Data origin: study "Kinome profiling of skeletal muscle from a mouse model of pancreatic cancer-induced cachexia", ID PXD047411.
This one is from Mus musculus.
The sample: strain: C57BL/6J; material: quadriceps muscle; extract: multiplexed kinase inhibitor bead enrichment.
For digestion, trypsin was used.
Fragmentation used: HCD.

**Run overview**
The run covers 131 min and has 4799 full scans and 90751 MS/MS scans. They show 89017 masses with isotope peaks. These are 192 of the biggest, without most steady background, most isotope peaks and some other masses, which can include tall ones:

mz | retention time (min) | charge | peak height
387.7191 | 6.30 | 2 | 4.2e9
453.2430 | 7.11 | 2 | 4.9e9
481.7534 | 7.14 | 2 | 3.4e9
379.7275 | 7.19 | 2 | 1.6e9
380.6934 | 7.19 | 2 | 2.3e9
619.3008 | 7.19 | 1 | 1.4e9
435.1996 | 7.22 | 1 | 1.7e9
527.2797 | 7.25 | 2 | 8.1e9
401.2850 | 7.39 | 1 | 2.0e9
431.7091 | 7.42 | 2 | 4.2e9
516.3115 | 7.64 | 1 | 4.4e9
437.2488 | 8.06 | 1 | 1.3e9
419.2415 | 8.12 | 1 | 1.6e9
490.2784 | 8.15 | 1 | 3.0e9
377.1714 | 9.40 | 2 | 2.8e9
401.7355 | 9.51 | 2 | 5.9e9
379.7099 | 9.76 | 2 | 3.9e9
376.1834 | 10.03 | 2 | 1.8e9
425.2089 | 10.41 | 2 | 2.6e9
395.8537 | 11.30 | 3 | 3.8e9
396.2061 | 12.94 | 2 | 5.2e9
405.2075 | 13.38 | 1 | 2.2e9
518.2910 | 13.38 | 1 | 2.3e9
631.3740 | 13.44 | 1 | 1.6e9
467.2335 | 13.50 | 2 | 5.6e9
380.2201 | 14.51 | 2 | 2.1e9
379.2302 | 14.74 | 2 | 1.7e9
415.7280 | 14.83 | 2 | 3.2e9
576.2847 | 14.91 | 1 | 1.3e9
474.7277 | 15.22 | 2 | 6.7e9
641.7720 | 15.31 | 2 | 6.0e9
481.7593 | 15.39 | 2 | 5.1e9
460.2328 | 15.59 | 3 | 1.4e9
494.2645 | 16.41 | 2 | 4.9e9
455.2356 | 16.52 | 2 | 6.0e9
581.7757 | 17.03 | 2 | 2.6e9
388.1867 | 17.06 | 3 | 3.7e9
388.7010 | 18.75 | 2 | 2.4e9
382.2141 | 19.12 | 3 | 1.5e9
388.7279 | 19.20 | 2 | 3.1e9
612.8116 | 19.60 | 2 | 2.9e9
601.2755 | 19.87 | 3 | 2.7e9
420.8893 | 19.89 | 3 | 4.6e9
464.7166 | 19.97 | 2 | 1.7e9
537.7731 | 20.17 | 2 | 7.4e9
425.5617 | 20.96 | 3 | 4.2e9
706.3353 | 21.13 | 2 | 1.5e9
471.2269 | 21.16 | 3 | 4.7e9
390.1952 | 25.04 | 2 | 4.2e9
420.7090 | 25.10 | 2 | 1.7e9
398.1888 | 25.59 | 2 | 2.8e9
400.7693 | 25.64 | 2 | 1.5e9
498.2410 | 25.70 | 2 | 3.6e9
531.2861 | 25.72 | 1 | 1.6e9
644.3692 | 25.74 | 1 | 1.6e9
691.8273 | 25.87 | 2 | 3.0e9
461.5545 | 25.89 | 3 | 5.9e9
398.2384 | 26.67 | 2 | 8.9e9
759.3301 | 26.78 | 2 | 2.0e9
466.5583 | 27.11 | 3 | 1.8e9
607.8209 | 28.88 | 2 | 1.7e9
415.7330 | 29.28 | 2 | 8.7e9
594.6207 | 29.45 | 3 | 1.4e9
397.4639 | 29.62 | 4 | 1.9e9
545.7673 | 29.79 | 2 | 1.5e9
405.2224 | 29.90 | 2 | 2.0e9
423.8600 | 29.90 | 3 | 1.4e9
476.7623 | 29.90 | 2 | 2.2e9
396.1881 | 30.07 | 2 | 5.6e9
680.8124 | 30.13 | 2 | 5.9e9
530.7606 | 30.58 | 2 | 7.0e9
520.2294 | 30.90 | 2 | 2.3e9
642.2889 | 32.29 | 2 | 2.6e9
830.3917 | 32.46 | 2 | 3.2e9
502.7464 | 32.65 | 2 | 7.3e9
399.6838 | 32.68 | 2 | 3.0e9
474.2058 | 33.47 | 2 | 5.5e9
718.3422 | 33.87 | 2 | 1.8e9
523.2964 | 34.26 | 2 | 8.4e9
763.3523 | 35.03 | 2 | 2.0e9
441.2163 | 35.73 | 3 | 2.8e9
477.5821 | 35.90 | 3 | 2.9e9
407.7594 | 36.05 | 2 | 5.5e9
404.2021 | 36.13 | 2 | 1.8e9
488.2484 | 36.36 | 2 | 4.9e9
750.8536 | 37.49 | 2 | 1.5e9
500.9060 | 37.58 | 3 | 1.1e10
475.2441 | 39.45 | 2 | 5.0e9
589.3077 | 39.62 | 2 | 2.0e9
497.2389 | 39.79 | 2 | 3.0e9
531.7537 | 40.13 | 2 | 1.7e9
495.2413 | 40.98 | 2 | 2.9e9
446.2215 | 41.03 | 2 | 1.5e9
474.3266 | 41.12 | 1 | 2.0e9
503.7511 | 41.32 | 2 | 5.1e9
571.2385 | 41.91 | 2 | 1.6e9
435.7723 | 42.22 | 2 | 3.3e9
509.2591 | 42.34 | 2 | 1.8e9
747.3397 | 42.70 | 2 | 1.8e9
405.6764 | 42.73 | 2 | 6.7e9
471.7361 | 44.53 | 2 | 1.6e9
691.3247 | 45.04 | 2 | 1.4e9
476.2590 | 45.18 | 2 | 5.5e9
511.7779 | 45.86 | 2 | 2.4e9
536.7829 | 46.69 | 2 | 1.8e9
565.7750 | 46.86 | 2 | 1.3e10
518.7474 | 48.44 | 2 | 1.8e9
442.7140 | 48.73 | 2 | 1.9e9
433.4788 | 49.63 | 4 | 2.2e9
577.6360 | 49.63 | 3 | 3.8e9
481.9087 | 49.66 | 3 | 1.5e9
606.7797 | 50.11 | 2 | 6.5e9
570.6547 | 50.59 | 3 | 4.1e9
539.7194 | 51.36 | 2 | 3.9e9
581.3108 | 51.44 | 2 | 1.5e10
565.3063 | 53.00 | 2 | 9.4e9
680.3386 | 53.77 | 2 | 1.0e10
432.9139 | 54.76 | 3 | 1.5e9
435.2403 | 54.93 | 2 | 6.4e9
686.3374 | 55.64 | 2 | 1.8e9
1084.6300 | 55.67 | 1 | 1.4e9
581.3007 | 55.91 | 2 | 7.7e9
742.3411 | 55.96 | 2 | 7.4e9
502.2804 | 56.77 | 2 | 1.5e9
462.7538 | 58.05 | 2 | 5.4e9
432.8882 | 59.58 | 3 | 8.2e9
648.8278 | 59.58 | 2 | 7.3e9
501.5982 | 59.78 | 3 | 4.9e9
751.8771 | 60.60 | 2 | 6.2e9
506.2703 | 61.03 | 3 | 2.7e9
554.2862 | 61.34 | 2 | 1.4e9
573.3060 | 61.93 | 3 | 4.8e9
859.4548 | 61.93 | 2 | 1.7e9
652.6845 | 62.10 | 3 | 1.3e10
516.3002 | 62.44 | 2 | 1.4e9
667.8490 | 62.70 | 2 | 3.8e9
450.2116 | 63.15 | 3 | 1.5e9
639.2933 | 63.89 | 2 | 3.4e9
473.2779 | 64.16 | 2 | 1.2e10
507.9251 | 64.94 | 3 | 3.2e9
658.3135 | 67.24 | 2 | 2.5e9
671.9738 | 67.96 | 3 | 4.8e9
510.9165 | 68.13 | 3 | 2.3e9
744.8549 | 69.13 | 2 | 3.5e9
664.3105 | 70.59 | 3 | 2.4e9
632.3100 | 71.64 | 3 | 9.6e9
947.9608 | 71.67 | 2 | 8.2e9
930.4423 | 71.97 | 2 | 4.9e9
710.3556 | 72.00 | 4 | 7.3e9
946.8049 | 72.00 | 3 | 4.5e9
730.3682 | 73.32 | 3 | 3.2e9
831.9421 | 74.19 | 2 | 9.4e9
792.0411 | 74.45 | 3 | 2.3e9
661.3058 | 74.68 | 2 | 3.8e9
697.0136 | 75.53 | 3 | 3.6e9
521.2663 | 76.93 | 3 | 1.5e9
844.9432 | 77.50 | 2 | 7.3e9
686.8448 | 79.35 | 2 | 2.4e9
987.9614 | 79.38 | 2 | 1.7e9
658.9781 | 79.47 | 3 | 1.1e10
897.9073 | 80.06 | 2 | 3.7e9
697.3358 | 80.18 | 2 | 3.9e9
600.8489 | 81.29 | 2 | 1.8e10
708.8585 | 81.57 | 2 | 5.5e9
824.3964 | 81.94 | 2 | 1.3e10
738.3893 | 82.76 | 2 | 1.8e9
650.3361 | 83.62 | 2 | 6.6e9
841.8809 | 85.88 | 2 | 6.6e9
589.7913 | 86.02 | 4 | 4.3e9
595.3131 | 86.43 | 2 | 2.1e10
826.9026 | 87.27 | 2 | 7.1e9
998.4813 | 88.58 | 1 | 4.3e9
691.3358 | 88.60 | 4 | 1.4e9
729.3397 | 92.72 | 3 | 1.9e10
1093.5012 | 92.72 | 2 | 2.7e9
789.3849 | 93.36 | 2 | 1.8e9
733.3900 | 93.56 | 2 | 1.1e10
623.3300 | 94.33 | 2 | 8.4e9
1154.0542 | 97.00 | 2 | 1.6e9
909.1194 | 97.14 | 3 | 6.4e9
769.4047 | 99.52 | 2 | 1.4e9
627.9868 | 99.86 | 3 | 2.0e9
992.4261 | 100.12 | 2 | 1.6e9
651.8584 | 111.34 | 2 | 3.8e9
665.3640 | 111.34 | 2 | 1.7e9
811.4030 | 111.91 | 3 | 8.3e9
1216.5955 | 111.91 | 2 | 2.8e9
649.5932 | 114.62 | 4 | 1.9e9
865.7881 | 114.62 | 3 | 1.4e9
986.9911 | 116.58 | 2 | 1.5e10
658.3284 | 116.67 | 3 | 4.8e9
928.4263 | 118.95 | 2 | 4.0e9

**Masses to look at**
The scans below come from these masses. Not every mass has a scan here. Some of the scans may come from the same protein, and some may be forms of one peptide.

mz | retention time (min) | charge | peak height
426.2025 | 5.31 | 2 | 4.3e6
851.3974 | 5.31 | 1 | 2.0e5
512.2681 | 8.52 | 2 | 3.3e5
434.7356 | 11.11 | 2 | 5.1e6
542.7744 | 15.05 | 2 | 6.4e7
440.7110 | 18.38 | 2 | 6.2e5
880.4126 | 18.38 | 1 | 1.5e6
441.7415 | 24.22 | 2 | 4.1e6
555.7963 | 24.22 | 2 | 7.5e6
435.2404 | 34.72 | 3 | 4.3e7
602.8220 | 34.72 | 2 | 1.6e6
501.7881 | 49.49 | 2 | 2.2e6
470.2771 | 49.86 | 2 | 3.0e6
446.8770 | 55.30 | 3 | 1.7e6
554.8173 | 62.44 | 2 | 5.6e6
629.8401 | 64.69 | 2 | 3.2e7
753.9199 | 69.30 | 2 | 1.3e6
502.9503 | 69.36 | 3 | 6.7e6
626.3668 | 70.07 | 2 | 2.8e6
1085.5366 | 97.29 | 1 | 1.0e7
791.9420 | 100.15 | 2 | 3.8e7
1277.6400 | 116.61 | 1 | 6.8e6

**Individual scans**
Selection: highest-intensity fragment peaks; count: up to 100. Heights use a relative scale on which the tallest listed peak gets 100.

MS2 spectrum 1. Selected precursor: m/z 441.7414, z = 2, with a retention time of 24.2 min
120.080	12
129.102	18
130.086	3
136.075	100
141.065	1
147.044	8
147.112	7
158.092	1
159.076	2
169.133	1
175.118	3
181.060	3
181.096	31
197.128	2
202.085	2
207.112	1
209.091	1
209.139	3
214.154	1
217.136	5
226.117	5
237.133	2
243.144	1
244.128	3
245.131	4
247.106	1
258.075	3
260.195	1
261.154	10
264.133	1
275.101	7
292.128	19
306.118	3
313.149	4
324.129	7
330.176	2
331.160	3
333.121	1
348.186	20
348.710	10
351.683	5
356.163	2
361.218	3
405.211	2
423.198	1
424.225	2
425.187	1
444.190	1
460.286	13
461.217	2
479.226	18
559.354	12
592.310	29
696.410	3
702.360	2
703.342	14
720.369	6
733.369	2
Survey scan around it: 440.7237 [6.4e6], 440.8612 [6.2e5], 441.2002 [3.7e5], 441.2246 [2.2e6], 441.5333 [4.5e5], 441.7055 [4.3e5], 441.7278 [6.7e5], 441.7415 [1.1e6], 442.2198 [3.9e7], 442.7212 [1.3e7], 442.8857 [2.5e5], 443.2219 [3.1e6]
Putative IDs:
#1 GEHVVSVR, 0.80
Interpreted peaks: y1-NH3 158.09, a2 159.08, y1 175.12, b3-H2O 306.12, b3 324.13, y6++ 348.71, y3 361.22, b4 423.20, y4 460.29, y5 559.35, y6 696.41

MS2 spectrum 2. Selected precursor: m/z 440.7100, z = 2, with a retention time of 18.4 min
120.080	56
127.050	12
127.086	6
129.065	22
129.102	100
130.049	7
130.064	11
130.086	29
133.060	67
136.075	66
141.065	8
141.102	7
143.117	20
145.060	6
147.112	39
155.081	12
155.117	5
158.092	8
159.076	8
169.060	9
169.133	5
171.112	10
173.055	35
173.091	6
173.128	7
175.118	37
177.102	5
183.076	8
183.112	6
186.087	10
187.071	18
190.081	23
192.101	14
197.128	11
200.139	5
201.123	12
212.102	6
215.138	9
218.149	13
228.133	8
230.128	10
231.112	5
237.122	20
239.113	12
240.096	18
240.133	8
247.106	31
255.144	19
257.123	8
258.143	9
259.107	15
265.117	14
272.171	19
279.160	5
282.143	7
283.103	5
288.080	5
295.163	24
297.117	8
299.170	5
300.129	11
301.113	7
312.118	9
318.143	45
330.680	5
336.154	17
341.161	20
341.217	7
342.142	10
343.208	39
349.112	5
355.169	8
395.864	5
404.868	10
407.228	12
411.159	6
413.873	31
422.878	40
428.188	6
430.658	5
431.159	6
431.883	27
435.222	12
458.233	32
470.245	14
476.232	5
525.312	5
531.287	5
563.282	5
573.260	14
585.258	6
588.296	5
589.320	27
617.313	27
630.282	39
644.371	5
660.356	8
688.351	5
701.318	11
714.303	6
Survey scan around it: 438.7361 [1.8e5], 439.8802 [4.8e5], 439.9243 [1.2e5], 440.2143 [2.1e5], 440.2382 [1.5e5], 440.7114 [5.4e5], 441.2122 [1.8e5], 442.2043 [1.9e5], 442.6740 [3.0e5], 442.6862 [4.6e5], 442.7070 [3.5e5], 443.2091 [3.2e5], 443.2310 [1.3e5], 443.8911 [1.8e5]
Putative IDs:
#1 YTAVQQGN, 0.98
Interpreted peaks: y1 133.06, imm Y 136.08, y2-NH3 173.06, y2 190.08, a2 237.12, b2-H2O 247.11, b2 265.12, internal-AVQ 299.17, y3-H2O 300.13, y3-NH3 301.11, y3 318.14, b3 336.15, a4 407.23, y4-H2O 428.19, b4 435.22, b5 563.28

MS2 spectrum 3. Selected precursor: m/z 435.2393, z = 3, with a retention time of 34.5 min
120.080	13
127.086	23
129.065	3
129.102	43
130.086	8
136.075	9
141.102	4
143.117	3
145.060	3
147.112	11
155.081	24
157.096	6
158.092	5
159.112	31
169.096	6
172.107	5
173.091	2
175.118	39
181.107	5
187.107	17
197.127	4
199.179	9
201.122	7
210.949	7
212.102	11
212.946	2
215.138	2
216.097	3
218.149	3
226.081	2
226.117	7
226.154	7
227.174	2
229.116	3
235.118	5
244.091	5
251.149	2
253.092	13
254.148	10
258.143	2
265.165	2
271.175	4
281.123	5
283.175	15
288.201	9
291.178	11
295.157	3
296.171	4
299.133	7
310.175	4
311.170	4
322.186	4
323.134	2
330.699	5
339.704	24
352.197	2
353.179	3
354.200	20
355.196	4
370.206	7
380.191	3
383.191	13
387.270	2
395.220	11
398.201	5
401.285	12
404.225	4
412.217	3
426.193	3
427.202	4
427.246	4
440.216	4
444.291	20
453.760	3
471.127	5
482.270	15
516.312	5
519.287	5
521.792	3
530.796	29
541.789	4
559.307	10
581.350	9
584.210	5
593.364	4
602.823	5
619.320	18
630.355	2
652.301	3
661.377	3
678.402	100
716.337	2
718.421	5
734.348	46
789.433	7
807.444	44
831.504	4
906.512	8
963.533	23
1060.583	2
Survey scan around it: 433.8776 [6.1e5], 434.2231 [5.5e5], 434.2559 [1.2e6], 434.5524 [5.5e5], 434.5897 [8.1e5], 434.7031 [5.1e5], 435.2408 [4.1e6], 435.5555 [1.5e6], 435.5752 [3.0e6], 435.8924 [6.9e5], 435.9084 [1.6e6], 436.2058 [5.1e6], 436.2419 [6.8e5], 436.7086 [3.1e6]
Putative IDs:
#1 VSGPGVEPHGVLR, 0.99
Interpreted peaks: internal-GP-CO 127.09, internal-GV-CO 129.10, internal-SG 145.06, internal-GP 155.08, internal-GV 157.10, y1-NH3 158.09, a2 159.11, b2-H2O 169.10, y1 175.12, b2 187.11, internal-VE-CO 201.12, internal-GPG 212.10, b3-H2O 226.12, internal-VE 229.12, internal-PH 235.12, internal-PGV 254.15, y2-NH3 271.18, y2 288.20, y5++ 291.18, internal-SGPG 299.13, internal-GPGV 311.17, y6++ 339.70, y10+++ 354.20, a5 370.21, b5-H2O 380.19, internal-PGVE 383.19, y3 387.27, y7-H2O++ 395.22, b5 398.20, y7++ 404.23, y4 444.29, y8++ 453.76, y9++ 482.27, y10-H2O++ 521.79, y10++ 530.80, y11++ 559.31, y5 581.35, y12++ 602.82, y6-NH3 661.38, y6 678.40, y7-H2O 789.43, y7 807.44, y8 906.51, y9 963.53, y10 1060.58

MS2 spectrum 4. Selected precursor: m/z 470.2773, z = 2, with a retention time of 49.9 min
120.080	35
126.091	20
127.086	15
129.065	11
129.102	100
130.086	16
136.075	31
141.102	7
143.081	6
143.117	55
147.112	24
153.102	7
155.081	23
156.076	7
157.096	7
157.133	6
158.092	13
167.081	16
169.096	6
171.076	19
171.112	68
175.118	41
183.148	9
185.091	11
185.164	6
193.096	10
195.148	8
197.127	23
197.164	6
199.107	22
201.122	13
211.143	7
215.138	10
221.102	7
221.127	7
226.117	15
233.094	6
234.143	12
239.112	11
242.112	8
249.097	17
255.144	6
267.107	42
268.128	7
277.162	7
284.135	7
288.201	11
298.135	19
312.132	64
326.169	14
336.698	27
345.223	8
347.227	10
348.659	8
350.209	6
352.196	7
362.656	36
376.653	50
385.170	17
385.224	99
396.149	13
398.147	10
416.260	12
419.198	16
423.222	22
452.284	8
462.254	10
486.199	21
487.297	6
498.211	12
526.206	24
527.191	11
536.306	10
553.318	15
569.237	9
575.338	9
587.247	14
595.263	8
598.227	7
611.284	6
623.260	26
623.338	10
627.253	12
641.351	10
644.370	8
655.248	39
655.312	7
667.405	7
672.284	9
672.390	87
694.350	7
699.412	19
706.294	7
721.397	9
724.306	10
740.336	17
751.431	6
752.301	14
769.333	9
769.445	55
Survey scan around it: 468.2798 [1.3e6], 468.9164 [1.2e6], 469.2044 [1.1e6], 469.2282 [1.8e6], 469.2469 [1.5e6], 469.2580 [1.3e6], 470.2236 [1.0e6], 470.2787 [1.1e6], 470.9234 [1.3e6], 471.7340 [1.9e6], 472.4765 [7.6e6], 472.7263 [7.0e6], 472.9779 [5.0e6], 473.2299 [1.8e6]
Putative IDs:
#1 VAPPLDLSK, 0.99
Interpreted peaks: y1-H2O 129.10, y1-NH3 130.09, a2 143.12, y1 147.11, b2-H2O 153.10, b2 171.11, y2 234.14, internal-PLD 326.17, y6++ 336.70, y3 347.23, y7++ 385.22, internal-PPLD 423.22, y4 462.25, internal-PPLDL 536.31, y5 575.34, internal-PPLDLS 623.34, y6 672.39, y7-H2O 751.43, y7 769.45

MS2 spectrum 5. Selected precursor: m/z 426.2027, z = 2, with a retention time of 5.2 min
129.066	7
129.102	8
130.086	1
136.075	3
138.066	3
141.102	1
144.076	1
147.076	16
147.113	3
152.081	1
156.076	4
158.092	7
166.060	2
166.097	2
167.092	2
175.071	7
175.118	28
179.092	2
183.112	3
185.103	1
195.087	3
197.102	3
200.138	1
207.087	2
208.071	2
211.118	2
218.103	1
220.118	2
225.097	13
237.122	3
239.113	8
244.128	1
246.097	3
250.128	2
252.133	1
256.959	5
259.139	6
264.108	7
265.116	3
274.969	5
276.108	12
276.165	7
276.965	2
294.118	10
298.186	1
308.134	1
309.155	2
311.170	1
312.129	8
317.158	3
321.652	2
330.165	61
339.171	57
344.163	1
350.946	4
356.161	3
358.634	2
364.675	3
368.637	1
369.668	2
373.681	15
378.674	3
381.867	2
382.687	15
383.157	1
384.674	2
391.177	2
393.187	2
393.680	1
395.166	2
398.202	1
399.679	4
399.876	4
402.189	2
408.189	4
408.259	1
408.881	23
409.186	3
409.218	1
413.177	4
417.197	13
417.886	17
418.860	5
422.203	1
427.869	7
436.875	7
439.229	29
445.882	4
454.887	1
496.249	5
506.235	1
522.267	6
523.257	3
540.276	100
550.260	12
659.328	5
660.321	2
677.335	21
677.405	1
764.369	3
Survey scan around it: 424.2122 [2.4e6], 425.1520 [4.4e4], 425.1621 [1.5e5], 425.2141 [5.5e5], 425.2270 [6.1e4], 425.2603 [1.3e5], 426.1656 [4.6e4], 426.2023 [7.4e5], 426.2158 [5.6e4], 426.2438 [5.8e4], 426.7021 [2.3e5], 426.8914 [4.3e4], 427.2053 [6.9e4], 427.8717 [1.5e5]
Putative IDs:
#1 SSHTYTR, 0.99
Interpreted peaks: imm Y 136.08, a2 147.08, y1-NH3 158.09, b2 175.07, y1 175.12, internal-SH-CO 197.10, internal-SH-H2O 207.09, internal-HT-CO 211.12, internal-SH 225.10, internal-TY-CO 237.12, internal-HT 239.11, y2-NH3 259.14, internal-TY 265.12, y2 276.17, b3-H2O 294.12, b3 312.13, y5-H2O++ 330.17, y5++ 339.17, y6-H2O++ 373.68, y6++ 382.69, b4-H2O 395.17, b4 413.18, precursor-H2O++ 417.20, y3-NH3 422.20, y3 439.23, y4-H2O 522.27, y4 540.28, y5-H2O 659.33, y5 677.34, y6 764.37

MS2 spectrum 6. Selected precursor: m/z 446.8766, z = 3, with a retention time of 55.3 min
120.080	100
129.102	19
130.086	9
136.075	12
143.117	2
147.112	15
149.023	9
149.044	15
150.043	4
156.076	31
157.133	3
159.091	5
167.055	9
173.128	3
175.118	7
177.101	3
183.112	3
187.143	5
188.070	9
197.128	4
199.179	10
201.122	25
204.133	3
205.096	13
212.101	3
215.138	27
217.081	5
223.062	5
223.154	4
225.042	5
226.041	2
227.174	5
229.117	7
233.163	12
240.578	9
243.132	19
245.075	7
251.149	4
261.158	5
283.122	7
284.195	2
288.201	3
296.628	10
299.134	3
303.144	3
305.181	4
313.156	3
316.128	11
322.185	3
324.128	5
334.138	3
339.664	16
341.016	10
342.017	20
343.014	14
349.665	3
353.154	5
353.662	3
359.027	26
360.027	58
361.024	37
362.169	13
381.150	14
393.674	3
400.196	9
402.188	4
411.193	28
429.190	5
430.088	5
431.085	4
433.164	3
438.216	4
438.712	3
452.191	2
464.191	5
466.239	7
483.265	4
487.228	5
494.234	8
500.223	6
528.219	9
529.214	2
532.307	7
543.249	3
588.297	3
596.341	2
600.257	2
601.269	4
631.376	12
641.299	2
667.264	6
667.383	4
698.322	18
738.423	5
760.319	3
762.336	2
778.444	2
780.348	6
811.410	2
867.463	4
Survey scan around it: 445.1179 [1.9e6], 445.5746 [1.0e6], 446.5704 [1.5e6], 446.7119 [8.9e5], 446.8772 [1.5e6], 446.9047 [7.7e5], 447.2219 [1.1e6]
Putative IDs:
#1 FGGEHIPNSPFH, 0.95
Interpreted peaks: imm F 120.08, y1 156.08, a2 177.10, b2 205.10, internal-PNS 299.13, y2 303.14, internal-GEH 324.13, y6++ 349.67, internal-GGEH 381.15, y3 400.20, y4 487.23, a5 500.22, b5 528.22, y5 601.27, b6 641.30, y6 698.32, y7 811.41

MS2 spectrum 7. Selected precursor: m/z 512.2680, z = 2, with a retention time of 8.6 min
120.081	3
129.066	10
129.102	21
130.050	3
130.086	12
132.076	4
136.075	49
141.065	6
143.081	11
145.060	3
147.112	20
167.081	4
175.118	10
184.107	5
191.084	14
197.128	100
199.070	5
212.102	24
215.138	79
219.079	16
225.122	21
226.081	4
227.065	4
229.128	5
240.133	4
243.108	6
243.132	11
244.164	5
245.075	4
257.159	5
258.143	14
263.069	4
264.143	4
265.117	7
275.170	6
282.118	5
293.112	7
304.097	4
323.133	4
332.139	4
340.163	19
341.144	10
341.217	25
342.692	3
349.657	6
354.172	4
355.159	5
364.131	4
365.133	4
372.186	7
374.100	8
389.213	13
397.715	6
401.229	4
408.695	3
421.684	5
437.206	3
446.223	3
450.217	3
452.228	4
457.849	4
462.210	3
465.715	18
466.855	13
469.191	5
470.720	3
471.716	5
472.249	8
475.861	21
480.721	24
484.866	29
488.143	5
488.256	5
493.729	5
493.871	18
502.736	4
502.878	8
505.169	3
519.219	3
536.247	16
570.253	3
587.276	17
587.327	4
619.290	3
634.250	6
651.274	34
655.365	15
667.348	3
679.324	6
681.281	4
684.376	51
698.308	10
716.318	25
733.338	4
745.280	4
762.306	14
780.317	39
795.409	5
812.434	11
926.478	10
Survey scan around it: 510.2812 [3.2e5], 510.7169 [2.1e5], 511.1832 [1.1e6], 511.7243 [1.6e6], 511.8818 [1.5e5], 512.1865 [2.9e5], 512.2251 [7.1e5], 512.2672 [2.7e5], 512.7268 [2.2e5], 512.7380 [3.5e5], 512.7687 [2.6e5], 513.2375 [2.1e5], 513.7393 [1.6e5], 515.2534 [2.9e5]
Putative IDs:
#1 PNQPVQNAR, 0.90
Interpreted peaks: y1 175.12, a2 184.11, b2 212.10, y2-NH3 229.13, b3-NH3 323.13, b3 340.16, y6++ 342.69, y4 488.26, y5 587.33, y6-NH3 667.35, y6 684.38, y7-NH3 795.41, y7 812.43, y8 926.48

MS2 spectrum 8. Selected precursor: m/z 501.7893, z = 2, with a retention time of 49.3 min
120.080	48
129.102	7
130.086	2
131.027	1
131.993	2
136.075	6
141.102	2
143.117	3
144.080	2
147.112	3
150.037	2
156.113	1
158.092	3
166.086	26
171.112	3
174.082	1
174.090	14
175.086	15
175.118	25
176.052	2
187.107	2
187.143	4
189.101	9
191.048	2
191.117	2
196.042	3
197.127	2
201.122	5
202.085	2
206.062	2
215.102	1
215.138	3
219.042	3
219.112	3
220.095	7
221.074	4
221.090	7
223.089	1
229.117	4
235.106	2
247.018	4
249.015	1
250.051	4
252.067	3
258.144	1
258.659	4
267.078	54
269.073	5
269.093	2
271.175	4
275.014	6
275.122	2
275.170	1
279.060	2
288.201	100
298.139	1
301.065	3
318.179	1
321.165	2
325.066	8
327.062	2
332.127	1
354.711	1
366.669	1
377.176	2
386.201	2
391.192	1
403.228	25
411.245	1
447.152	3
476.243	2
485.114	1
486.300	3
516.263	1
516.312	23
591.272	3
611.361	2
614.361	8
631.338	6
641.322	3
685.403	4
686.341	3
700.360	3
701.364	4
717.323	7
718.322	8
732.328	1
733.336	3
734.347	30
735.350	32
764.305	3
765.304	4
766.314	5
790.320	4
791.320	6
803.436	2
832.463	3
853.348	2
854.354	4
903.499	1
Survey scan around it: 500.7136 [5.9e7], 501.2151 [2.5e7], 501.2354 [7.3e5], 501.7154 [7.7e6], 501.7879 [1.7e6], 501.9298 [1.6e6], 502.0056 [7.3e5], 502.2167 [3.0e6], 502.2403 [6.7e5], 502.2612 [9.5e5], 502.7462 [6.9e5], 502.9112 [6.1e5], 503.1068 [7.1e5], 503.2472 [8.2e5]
Putative IDs:
#1 VAFAGAPITR, 0.70
Interpreted peaks: imm F 120.08, a2 143.12, y1-NH3 158.09, b2 171.11, y1 175.12, b3 318.18, y4 486.30, y6 614.36, y7 685.40, y8 832.46, y9 903.50

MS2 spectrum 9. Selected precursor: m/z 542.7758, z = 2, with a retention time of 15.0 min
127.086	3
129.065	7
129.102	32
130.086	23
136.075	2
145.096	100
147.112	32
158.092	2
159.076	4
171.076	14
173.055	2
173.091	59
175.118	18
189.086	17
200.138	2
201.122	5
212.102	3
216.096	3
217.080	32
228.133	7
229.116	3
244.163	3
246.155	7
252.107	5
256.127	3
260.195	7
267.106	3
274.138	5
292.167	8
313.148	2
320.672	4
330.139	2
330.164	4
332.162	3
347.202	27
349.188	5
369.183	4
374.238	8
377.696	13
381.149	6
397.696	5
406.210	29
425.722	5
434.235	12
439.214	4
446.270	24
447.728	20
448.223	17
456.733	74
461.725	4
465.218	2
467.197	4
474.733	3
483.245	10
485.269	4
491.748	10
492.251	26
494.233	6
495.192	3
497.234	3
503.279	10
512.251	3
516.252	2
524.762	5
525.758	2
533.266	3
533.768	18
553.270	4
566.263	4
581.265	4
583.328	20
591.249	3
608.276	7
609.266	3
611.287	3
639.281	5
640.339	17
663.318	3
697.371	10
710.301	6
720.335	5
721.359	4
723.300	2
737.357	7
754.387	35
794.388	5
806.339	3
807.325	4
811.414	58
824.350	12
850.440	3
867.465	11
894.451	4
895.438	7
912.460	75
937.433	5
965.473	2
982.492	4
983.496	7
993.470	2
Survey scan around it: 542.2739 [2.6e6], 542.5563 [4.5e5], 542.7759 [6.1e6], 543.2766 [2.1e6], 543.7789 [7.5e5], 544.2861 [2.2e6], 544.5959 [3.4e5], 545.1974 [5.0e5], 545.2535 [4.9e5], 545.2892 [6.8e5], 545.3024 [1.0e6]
Putative IDs:
#1 TATGGNHVTAR, 0.99
Interpreted peaks: a2 145.10, y1-NH3 158.09, internal-TG 159.08, b2 173.09, y1 175.12, internal-VT 201.12, internal-TGG 216.10, y2 246.16, internal-NH 252.11, b3-H2O 256.13, b3 274.14, y5++ 292.17, b4-H2O 313.15, internal-TGGN 330.14, y3 347.20, y6++ 349.19, y7-NH3++ 369.18, y7++ 377.70, y8-NH3++ 397.70, y8++ 406.21, y4 446.27, y9-H2O++ 447.73, y9-NH3++ 448.22, y9++ 456.73, y10-H2O++ 483.25, y10++ 492.25, precursor-H2O++ 533.77, y5 583.33, a7 611.29, b7 639.28, y6 697.37, b8-H2O 720.34, y7 754.39, y8-NH3 794.39, y8 811.41, y9-H2O 894.45, y9-NH3 895.44, y9 912.46, y10 983.50

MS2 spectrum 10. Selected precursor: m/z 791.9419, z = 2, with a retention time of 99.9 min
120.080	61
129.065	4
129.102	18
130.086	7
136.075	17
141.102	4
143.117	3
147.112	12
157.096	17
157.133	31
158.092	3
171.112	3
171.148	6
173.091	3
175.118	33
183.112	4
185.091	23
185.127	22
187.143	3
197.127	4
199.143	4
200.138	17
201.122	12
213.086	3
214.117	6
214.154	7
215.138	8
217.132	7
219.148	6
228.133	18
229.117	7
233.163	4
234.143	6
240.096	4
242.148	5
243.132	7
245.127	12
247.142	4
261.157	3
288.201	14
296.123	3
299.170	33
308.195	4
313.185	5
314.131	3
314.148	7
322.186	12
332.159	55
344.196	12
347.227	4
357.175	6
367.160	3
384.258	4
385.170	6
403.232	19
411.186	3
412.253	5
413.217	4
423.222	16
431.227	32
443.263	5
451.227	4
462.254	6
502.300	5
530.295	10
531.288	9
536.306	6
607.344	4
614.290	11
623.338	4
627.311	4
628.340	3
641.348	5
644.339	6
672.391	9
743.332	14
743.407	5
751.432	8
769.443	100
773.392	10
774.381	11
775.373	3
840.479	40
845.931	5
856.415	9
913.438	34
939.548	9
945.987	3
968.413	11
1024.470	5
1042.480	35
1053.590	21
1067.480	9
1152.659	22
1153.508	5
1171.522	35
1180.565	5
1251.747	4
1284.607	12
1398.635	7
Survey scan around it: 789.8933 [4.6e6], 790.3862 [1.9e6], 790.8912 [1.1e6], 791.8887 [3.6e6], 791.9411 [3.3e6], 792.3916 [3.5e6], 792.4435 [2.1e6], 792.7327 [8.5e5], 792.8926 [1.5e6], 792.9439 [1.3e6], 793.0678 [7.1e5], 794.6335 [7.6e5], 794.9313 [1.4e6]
Relative to scan 4, the neutral mass is about 643.33 Da heavier. Recurring here: that scan's y1, y2, y3, y4, y6 and y7.
Putative IDs:
#1 SPFVVNVAPPLDLSK, 0.99
Interpreted peaks: imm F 120.08, y1-H2O 129.10, y1-NH3 130.09, y1 147.11, a2 157.10, b2 185.09, y2 234.14, internal-PPL 308.20, internal-VVN 313.19, b3-H2O 314.15, b3 332.16, internal-PFV 344.20, y3 347.23, a4 403.23, b4-H2O 413.22, internal-PPLD 423.22, b4 431.23, internal-PFVV 443.26, y4 462.25, a5 502.30, b5 530.30, internal-PPLDL 536.31, internal-PPLDLS 623.34, b6-NH3 627.31, b6 644.34, y6 672.39, b7 743.41, y7-H2O 751.43, y7 769.44, y8 840.48, y9 939.55, y10 1053.59, y11 1152.66
Likely also present: ALNLEEGIEYEFR [z=2] - y1 175.12, b2 185.13, b3 299.17, y2 322.19, b4 412.25, y3 451.23, y4 614.29, y5 743.33, y6 856.42, y7 913.44, y8 1042.48, y9 1171.52, y10 1284.61

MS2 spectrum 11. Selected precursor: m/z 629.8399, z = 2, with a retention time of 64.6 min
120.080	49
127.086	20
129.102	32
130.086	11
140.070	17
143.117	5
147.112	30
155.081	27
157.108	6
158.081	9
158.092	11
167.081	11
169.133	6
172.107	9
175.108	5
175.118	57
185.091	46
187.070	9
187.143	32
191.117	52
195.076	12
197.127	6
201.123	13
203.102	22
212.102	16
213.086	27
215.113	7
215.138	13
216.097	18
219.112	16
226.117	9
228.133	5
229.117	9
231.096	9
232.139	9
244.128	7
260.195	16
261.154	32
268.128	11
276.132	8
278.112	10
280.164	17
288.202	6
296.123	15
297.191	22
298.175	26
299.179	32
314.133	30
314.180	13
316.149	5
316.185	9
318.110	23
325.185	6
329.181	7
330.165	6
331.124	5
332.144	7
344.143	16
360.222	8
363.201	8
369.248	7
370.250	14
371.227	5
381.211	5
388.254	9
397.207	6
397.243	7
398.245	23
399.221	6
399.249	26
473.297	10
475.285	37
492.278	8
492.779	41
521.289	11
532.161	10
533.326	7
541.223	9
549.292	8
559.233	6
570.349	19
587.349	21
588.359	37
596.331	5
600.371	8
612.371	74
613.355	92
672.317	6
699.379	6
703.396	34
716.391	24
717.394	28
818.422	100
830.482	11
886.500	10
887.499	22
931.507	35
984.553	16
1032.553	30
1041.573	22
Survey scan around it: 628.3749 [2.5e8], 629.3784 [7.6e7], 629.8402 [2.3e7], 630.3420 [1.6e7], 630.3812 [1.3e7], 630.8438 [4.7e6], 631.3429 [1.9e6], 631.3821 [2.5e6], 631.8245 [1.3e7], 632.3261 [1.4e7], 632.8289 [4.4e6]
Putative IDs:
#1 AFGPGLEGGLVNK, 0.99
Interpreted peaks: imm F 120.08, y1-H2O 129.10, y1-NH3 130.09, y1 147.11, a2 191.12, b2 219.11, y2-NH3 244.13, y2 261.15, b3 276.13, y3 360.22, y10++ 492.28, y6 587.35, y7 716.39, y9 886.50

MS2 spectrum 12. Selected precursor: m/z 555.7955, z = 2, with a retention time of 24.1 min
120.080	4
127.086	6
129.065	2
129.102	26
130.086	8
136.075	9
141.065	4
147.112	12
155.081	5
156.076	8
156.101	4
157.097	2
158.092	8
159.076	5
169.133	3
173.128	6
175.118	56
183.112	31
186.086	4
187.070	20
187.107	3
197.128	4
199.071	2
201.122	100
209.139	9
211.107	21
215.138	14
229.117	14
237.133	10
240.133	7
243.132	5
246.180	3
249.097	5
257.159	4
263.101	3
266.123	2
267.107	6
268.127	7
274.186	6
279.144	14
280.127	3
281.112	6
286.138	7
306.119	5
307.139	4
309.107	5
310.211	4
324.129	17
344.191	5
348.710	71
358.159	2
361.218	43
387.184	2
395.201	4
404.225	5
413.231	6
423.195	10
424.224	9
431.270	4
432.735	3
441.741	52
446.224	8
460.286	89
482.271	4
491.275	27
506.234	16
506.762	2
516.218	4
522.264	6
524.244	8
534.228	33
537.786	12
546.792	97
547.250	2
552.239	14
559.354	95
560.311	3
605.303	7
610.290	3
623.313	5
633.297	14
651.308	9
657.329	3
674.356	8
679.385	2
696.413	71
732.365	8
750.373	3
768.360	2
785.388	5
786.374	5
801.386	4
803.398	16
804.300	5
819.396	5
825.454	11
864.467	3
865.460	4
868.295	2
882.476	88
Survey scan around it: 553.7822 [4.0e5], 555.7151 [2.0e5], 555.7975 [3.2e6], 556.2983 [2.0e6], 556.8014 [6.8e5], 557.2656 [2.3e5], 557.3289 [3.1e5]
Putative IDs:
#1 EVGEHVVSVR, 0.99
Interpreted peaks: internal-VG-CO 129.10, internal-VG 157.10, y1-NH3 158.09, internal-GE-CO 159.08, y1 175.12, internal-GE 187.07, internal-VS 187.11, a2 201.12, internal-HV-CO 209.14, b2-H2O 211.11, b2 229.12, internal-HV 237.13, internal-EH-H2O 249.10, y2-NH3 257.16, internal-EH 267.11, b3-H2O 268.13, y2 274.19, b3 286.14, internal-GEH-H2O 306.12, internal-GEH 324.13, y3-NH3 344.19, y6++ 348.71, y3 361.22, y7-H2O++ 404.23, y7++ 413.23, internal-VGEH 423.20, y8-H2O++ 432.74, y8++ 441.74, y4 460.29, y9-H2O++ 482.27, y9++ 491.28, a5 524.24, b5-H2O 534.23, precursor-H2O++ 546.79, b5 552.24, y5 559.35, a6 623.31, b6-H2O 633.30, b6 651.31, y6-NH3 679.39, y6 696.41, b7-H2O 732.37, b7 750.37, b8-H2O 819.40, y7 825.45, y8-H2O 864.47, y8 882.48

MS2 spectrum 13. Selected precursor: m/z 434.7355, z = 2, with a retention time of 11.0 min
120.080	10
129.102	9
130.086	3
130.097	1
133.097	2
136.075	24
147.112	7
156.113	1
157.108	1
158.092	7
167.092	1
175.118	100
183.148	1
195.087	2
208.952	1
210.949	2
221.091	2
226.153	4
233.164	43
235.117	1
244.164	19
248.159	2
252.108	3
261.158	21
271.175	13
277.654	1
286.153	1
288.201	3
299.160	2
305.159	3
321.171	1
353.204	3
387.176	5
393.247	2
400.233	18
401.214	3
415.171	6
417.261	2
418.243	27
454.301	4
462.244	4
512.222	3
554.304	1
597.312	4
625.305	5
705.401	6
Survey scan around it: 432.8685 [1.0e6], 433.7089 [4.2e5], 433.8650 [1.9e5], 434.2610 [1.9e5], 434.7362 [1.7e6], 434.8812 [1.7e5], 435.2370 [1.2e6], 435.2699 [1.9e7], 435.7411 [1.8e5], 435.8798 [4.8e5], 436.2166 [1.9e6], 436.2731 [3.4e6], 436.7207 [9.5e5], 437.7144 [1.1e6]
Putative IDs:
#1 YGGHPIPK, 0.99
Interpreted peaks: y1-H2O 129.10, y1-NH3 130.09, imm Y 136.08, y1 147.11, b2 221.09, y2-H2O 226.15, y2 244.16, internal-GGH 252.11, y7++ 353.20, a4 387.18, b4 415.17, y4 454.30, b5 512.22, a6 597.31, b6 625.31, y7 705.40

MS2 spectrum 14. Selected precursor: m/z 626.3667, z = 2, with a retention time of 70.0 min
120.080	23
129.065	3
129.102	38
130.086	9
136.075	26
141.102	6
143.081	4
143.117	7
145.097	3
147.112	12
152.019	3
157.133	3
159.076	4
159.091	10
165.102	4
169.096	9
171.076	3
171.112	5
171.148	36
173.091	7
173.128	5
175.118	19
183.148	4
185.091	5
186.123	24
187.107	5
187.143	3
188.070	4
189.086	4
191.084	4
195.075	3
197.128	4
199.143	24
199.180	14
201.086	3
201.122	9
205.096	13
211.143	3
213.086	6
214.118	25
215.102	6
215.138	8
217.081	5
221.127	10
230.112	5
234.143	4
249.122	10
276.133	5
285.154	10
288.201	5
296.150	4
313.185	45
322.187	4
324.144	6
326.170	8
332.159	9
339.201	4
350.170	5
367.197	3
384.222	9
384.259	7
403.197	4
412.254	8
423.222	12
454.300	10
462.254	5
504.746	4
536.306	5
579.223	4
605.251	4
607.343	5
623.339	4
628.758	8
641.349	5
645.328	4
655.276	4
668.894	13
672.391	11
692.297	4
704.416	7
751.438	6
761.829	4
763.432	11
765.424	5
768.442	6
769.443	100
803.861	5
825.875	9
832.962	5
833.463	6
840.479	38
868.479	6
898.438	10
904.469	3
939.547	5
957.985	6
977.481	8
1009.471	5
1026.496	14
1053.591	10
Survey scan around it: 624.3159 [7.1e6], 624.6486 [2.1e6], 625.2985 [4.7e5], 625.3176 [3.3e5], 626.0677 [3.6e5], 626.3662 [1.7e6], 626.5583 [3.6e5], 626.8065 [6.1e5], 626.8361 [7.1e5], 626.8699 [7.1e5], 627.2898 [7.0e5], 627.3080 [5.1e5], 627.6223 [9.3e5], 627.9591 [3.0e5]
Compared with scan 4, this peptide measures about 312.18 Da heavier. The peaks in common include scan 4's y1, y2, y4, y6 and y7.
Putative IDs:
#1 VVNVAPPLDLSK, 0.99
Interpreted peaks: y1-H2O 129.10, y1-NH3 130.09, y1 147.11, a2 171.15, b2 199.14, y2 234.14, internal-NVA 285.15, b3 313.19, internal-PLD 326.17, internal-VNVA 384.22, a4 384.26, b4 412.25, internal-PPLD 423.22, y4 462.25, internal-PPLDL 536.31, internal-PPLDLS 623.34, y6 672.39, y7-H2O 751.44, y7 769.44, y8 840.48, y9 939.55, y10 1053.59

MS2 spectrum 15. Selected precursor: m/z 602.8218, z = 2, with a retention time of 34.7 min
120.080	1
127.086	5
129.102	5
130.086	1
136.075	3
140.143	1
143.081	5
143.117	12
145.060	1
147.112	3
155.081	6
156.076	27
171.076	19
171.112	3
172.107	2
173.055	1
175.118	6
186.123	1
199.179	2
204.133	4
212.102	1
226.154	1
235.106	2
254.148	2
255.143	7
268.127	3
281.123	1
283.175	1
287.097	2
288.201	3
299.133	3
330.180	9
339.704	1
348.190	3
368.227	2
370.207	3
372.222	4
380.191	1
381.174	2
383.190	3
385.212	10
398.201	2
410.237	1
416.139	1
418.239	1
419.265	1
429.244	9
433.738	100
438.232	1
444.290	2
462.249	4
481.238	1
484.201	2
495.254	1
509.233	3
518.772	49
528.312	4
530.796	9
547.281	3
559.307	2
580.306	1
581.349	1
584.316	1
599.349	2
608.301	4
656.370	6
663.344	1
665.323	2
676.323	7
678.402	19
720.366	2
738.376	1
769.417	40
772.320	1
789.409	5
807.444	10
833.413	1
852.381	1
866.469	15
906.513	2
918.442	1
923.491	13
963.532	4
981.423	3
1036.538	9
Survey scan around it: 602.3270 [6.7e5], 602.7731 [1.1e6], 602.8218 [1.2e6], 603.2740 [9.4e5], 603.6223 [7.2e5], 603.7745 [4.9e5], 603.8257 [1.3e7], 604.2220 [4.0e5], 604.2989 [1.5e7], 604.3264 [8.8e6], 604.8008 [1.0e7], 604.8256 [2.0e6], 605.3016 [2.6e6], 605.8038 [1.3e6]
Compared with scan 3, the neutral mass is about 99.07 Da lighter. The two peak together, so the shorter may have broken off the longer in the ion source. Recurring here: that scan's y5, y6, y6++, y7, y8, y9, y10++ and y11++. Shifted by that mass: scan 3's b5 to 299.13 (b4 here).
Putative IDs:
#1 SGPGVEPHGVLR, 0.90
Interpreted peaks: b2 145.06, y1 175.12, b4-H2O 281.12, y2 288.20, b4 299.13, y6++ 339.70, a5 370.21, b5-H2O 380.19, b5 398.20, y4 444.29, b6-H2O 509.23, y10++ 530.80, y11++ 559.31, y5 581.35, y6 678.40, y7 807.44, y8 906.51, y9 963.53

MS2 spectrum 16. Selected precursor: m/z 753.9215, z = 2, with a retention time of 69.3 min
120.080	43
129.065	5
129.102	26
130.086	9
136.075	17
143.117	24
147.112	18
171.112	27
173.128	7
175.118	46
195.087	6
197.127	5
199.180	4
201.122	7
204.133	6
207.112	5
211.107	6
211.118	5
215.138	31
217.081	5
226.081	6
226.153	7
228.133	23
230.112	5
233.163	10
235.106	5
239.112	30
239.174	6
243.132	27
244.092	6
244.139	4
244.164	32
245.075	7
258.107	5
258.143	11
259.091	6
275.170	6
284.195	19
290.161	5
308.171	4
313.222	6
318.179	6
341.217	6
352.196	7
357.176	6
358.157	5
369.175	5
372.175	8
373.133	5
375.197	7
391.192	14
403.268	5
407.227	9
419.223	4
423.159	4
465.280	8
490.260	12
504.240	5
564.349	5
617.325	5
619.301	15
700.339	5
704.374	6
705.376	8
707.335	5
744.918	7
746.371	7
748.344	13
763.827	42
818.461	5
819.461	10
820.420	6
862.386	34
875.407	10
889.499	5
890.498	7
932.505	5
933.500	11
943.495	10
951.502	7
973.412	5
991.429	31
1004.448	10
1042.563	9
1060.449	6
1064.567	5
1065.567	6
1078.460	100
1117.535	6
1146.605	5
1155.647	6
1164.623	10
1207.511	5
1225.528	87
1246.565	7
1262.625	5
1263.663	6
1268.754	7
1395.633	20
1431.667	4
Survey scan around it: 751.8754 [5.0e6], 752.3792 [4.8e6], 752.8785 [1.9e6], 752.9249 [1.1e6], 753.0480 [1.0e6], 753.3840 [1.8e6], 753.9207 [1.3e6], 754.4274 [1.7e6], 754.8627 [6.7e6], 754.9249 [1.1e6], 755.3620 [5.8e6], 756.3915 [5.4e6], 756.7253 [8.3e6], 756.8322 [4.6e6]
Putative IDs:
#1 HTIIVSWGGVNVPK, 0.99
Interpreted peaks: y1-H2O 129.10, y1-NH3 130.09, y1 147.11, a2 211.12, y2-H2O 226.15, b2 239.11, y2 244.16, b3 352.20, b4 465.28, b5 564.35, precursor-H2O++ 744.92, y9 943.50, b9 951.50, y10 1042.56, b11-H2O 1146.61, y11 1155.65
Likely also present: IGIFSENEEVTDR [z=2] - b2 171.11, y1 175.12, b3 284.20, y3 391.19, y4 490.26, y5 619.30, y6 748.34, y7 862.39, y8 991.43, y9 1078.46, y10 1225.53, y12 1395.63

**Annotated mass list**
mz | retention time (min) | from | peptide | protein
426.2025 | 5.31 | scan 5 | SSHTYTR | Flnc
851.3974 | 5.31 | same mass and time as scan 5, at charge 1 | SSHTYTR | Flnc
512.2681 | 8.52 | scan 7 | PNQPVQNAR | Flnc
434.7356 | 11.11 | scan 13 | YGGHPIPK | Flnc
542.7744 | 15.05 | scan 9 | TATGGNHVTAR | Flnc
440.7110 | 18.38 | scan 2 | YTAVQQGN | Flnc
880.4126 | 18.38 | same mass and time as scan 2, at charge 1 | YTAVQQGN | Flnc
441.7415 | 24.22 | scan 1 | GEHVVSVR (uncertain) | Flnc, if the peptide is right
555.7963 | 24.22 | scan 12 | EVGEHVVSVR | Flnc
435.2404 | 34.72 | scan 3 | VSGPGVEPHGVLR | Flnc
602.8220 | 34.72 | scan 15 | SGPGVEPHGVLR | Flnc
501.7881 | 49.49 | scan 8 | VAFAGAPITR (uncertain) | Flnc, if the peptide is right
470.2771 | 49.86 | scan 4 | VAPPLDLSK | Flnc
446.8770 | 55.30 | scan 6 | FGGEHIPNSPFH | Flnc
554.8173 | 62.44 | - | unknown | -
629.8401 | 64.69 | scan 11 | AFGPGLEGGLVNK | Flnc
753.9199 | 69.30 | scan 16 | HTIIVSWGGVNVPK | Flnc
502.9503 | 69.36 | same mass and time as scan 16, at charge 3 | HTIIVSWGGVNVPK | Flnc
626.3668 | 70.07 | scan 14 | VVNVAPPLDLSK | Flnc
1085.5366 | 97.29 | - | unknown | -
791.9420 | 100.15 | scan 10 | SPFVVNVAPPLDLSK | Flnc
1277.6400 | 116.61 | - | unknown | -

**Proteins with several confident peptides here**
- Scans 2, 3, 4, 5, 6, 7, 9, 10, 11, 12, 13, 14, 15 and 16: 14 peptides of Filamin-C (Flnc, Q8VHX6). These scans cover residues 212-220, 739-752, 933-940, 955-969, 1231-1238, 1256-1268, 1282-1292, 1356-1368, 1721-1732, 2010-2019 and 2182-2188 of its 2726 residues. Scans 1 and 8 may belong here too.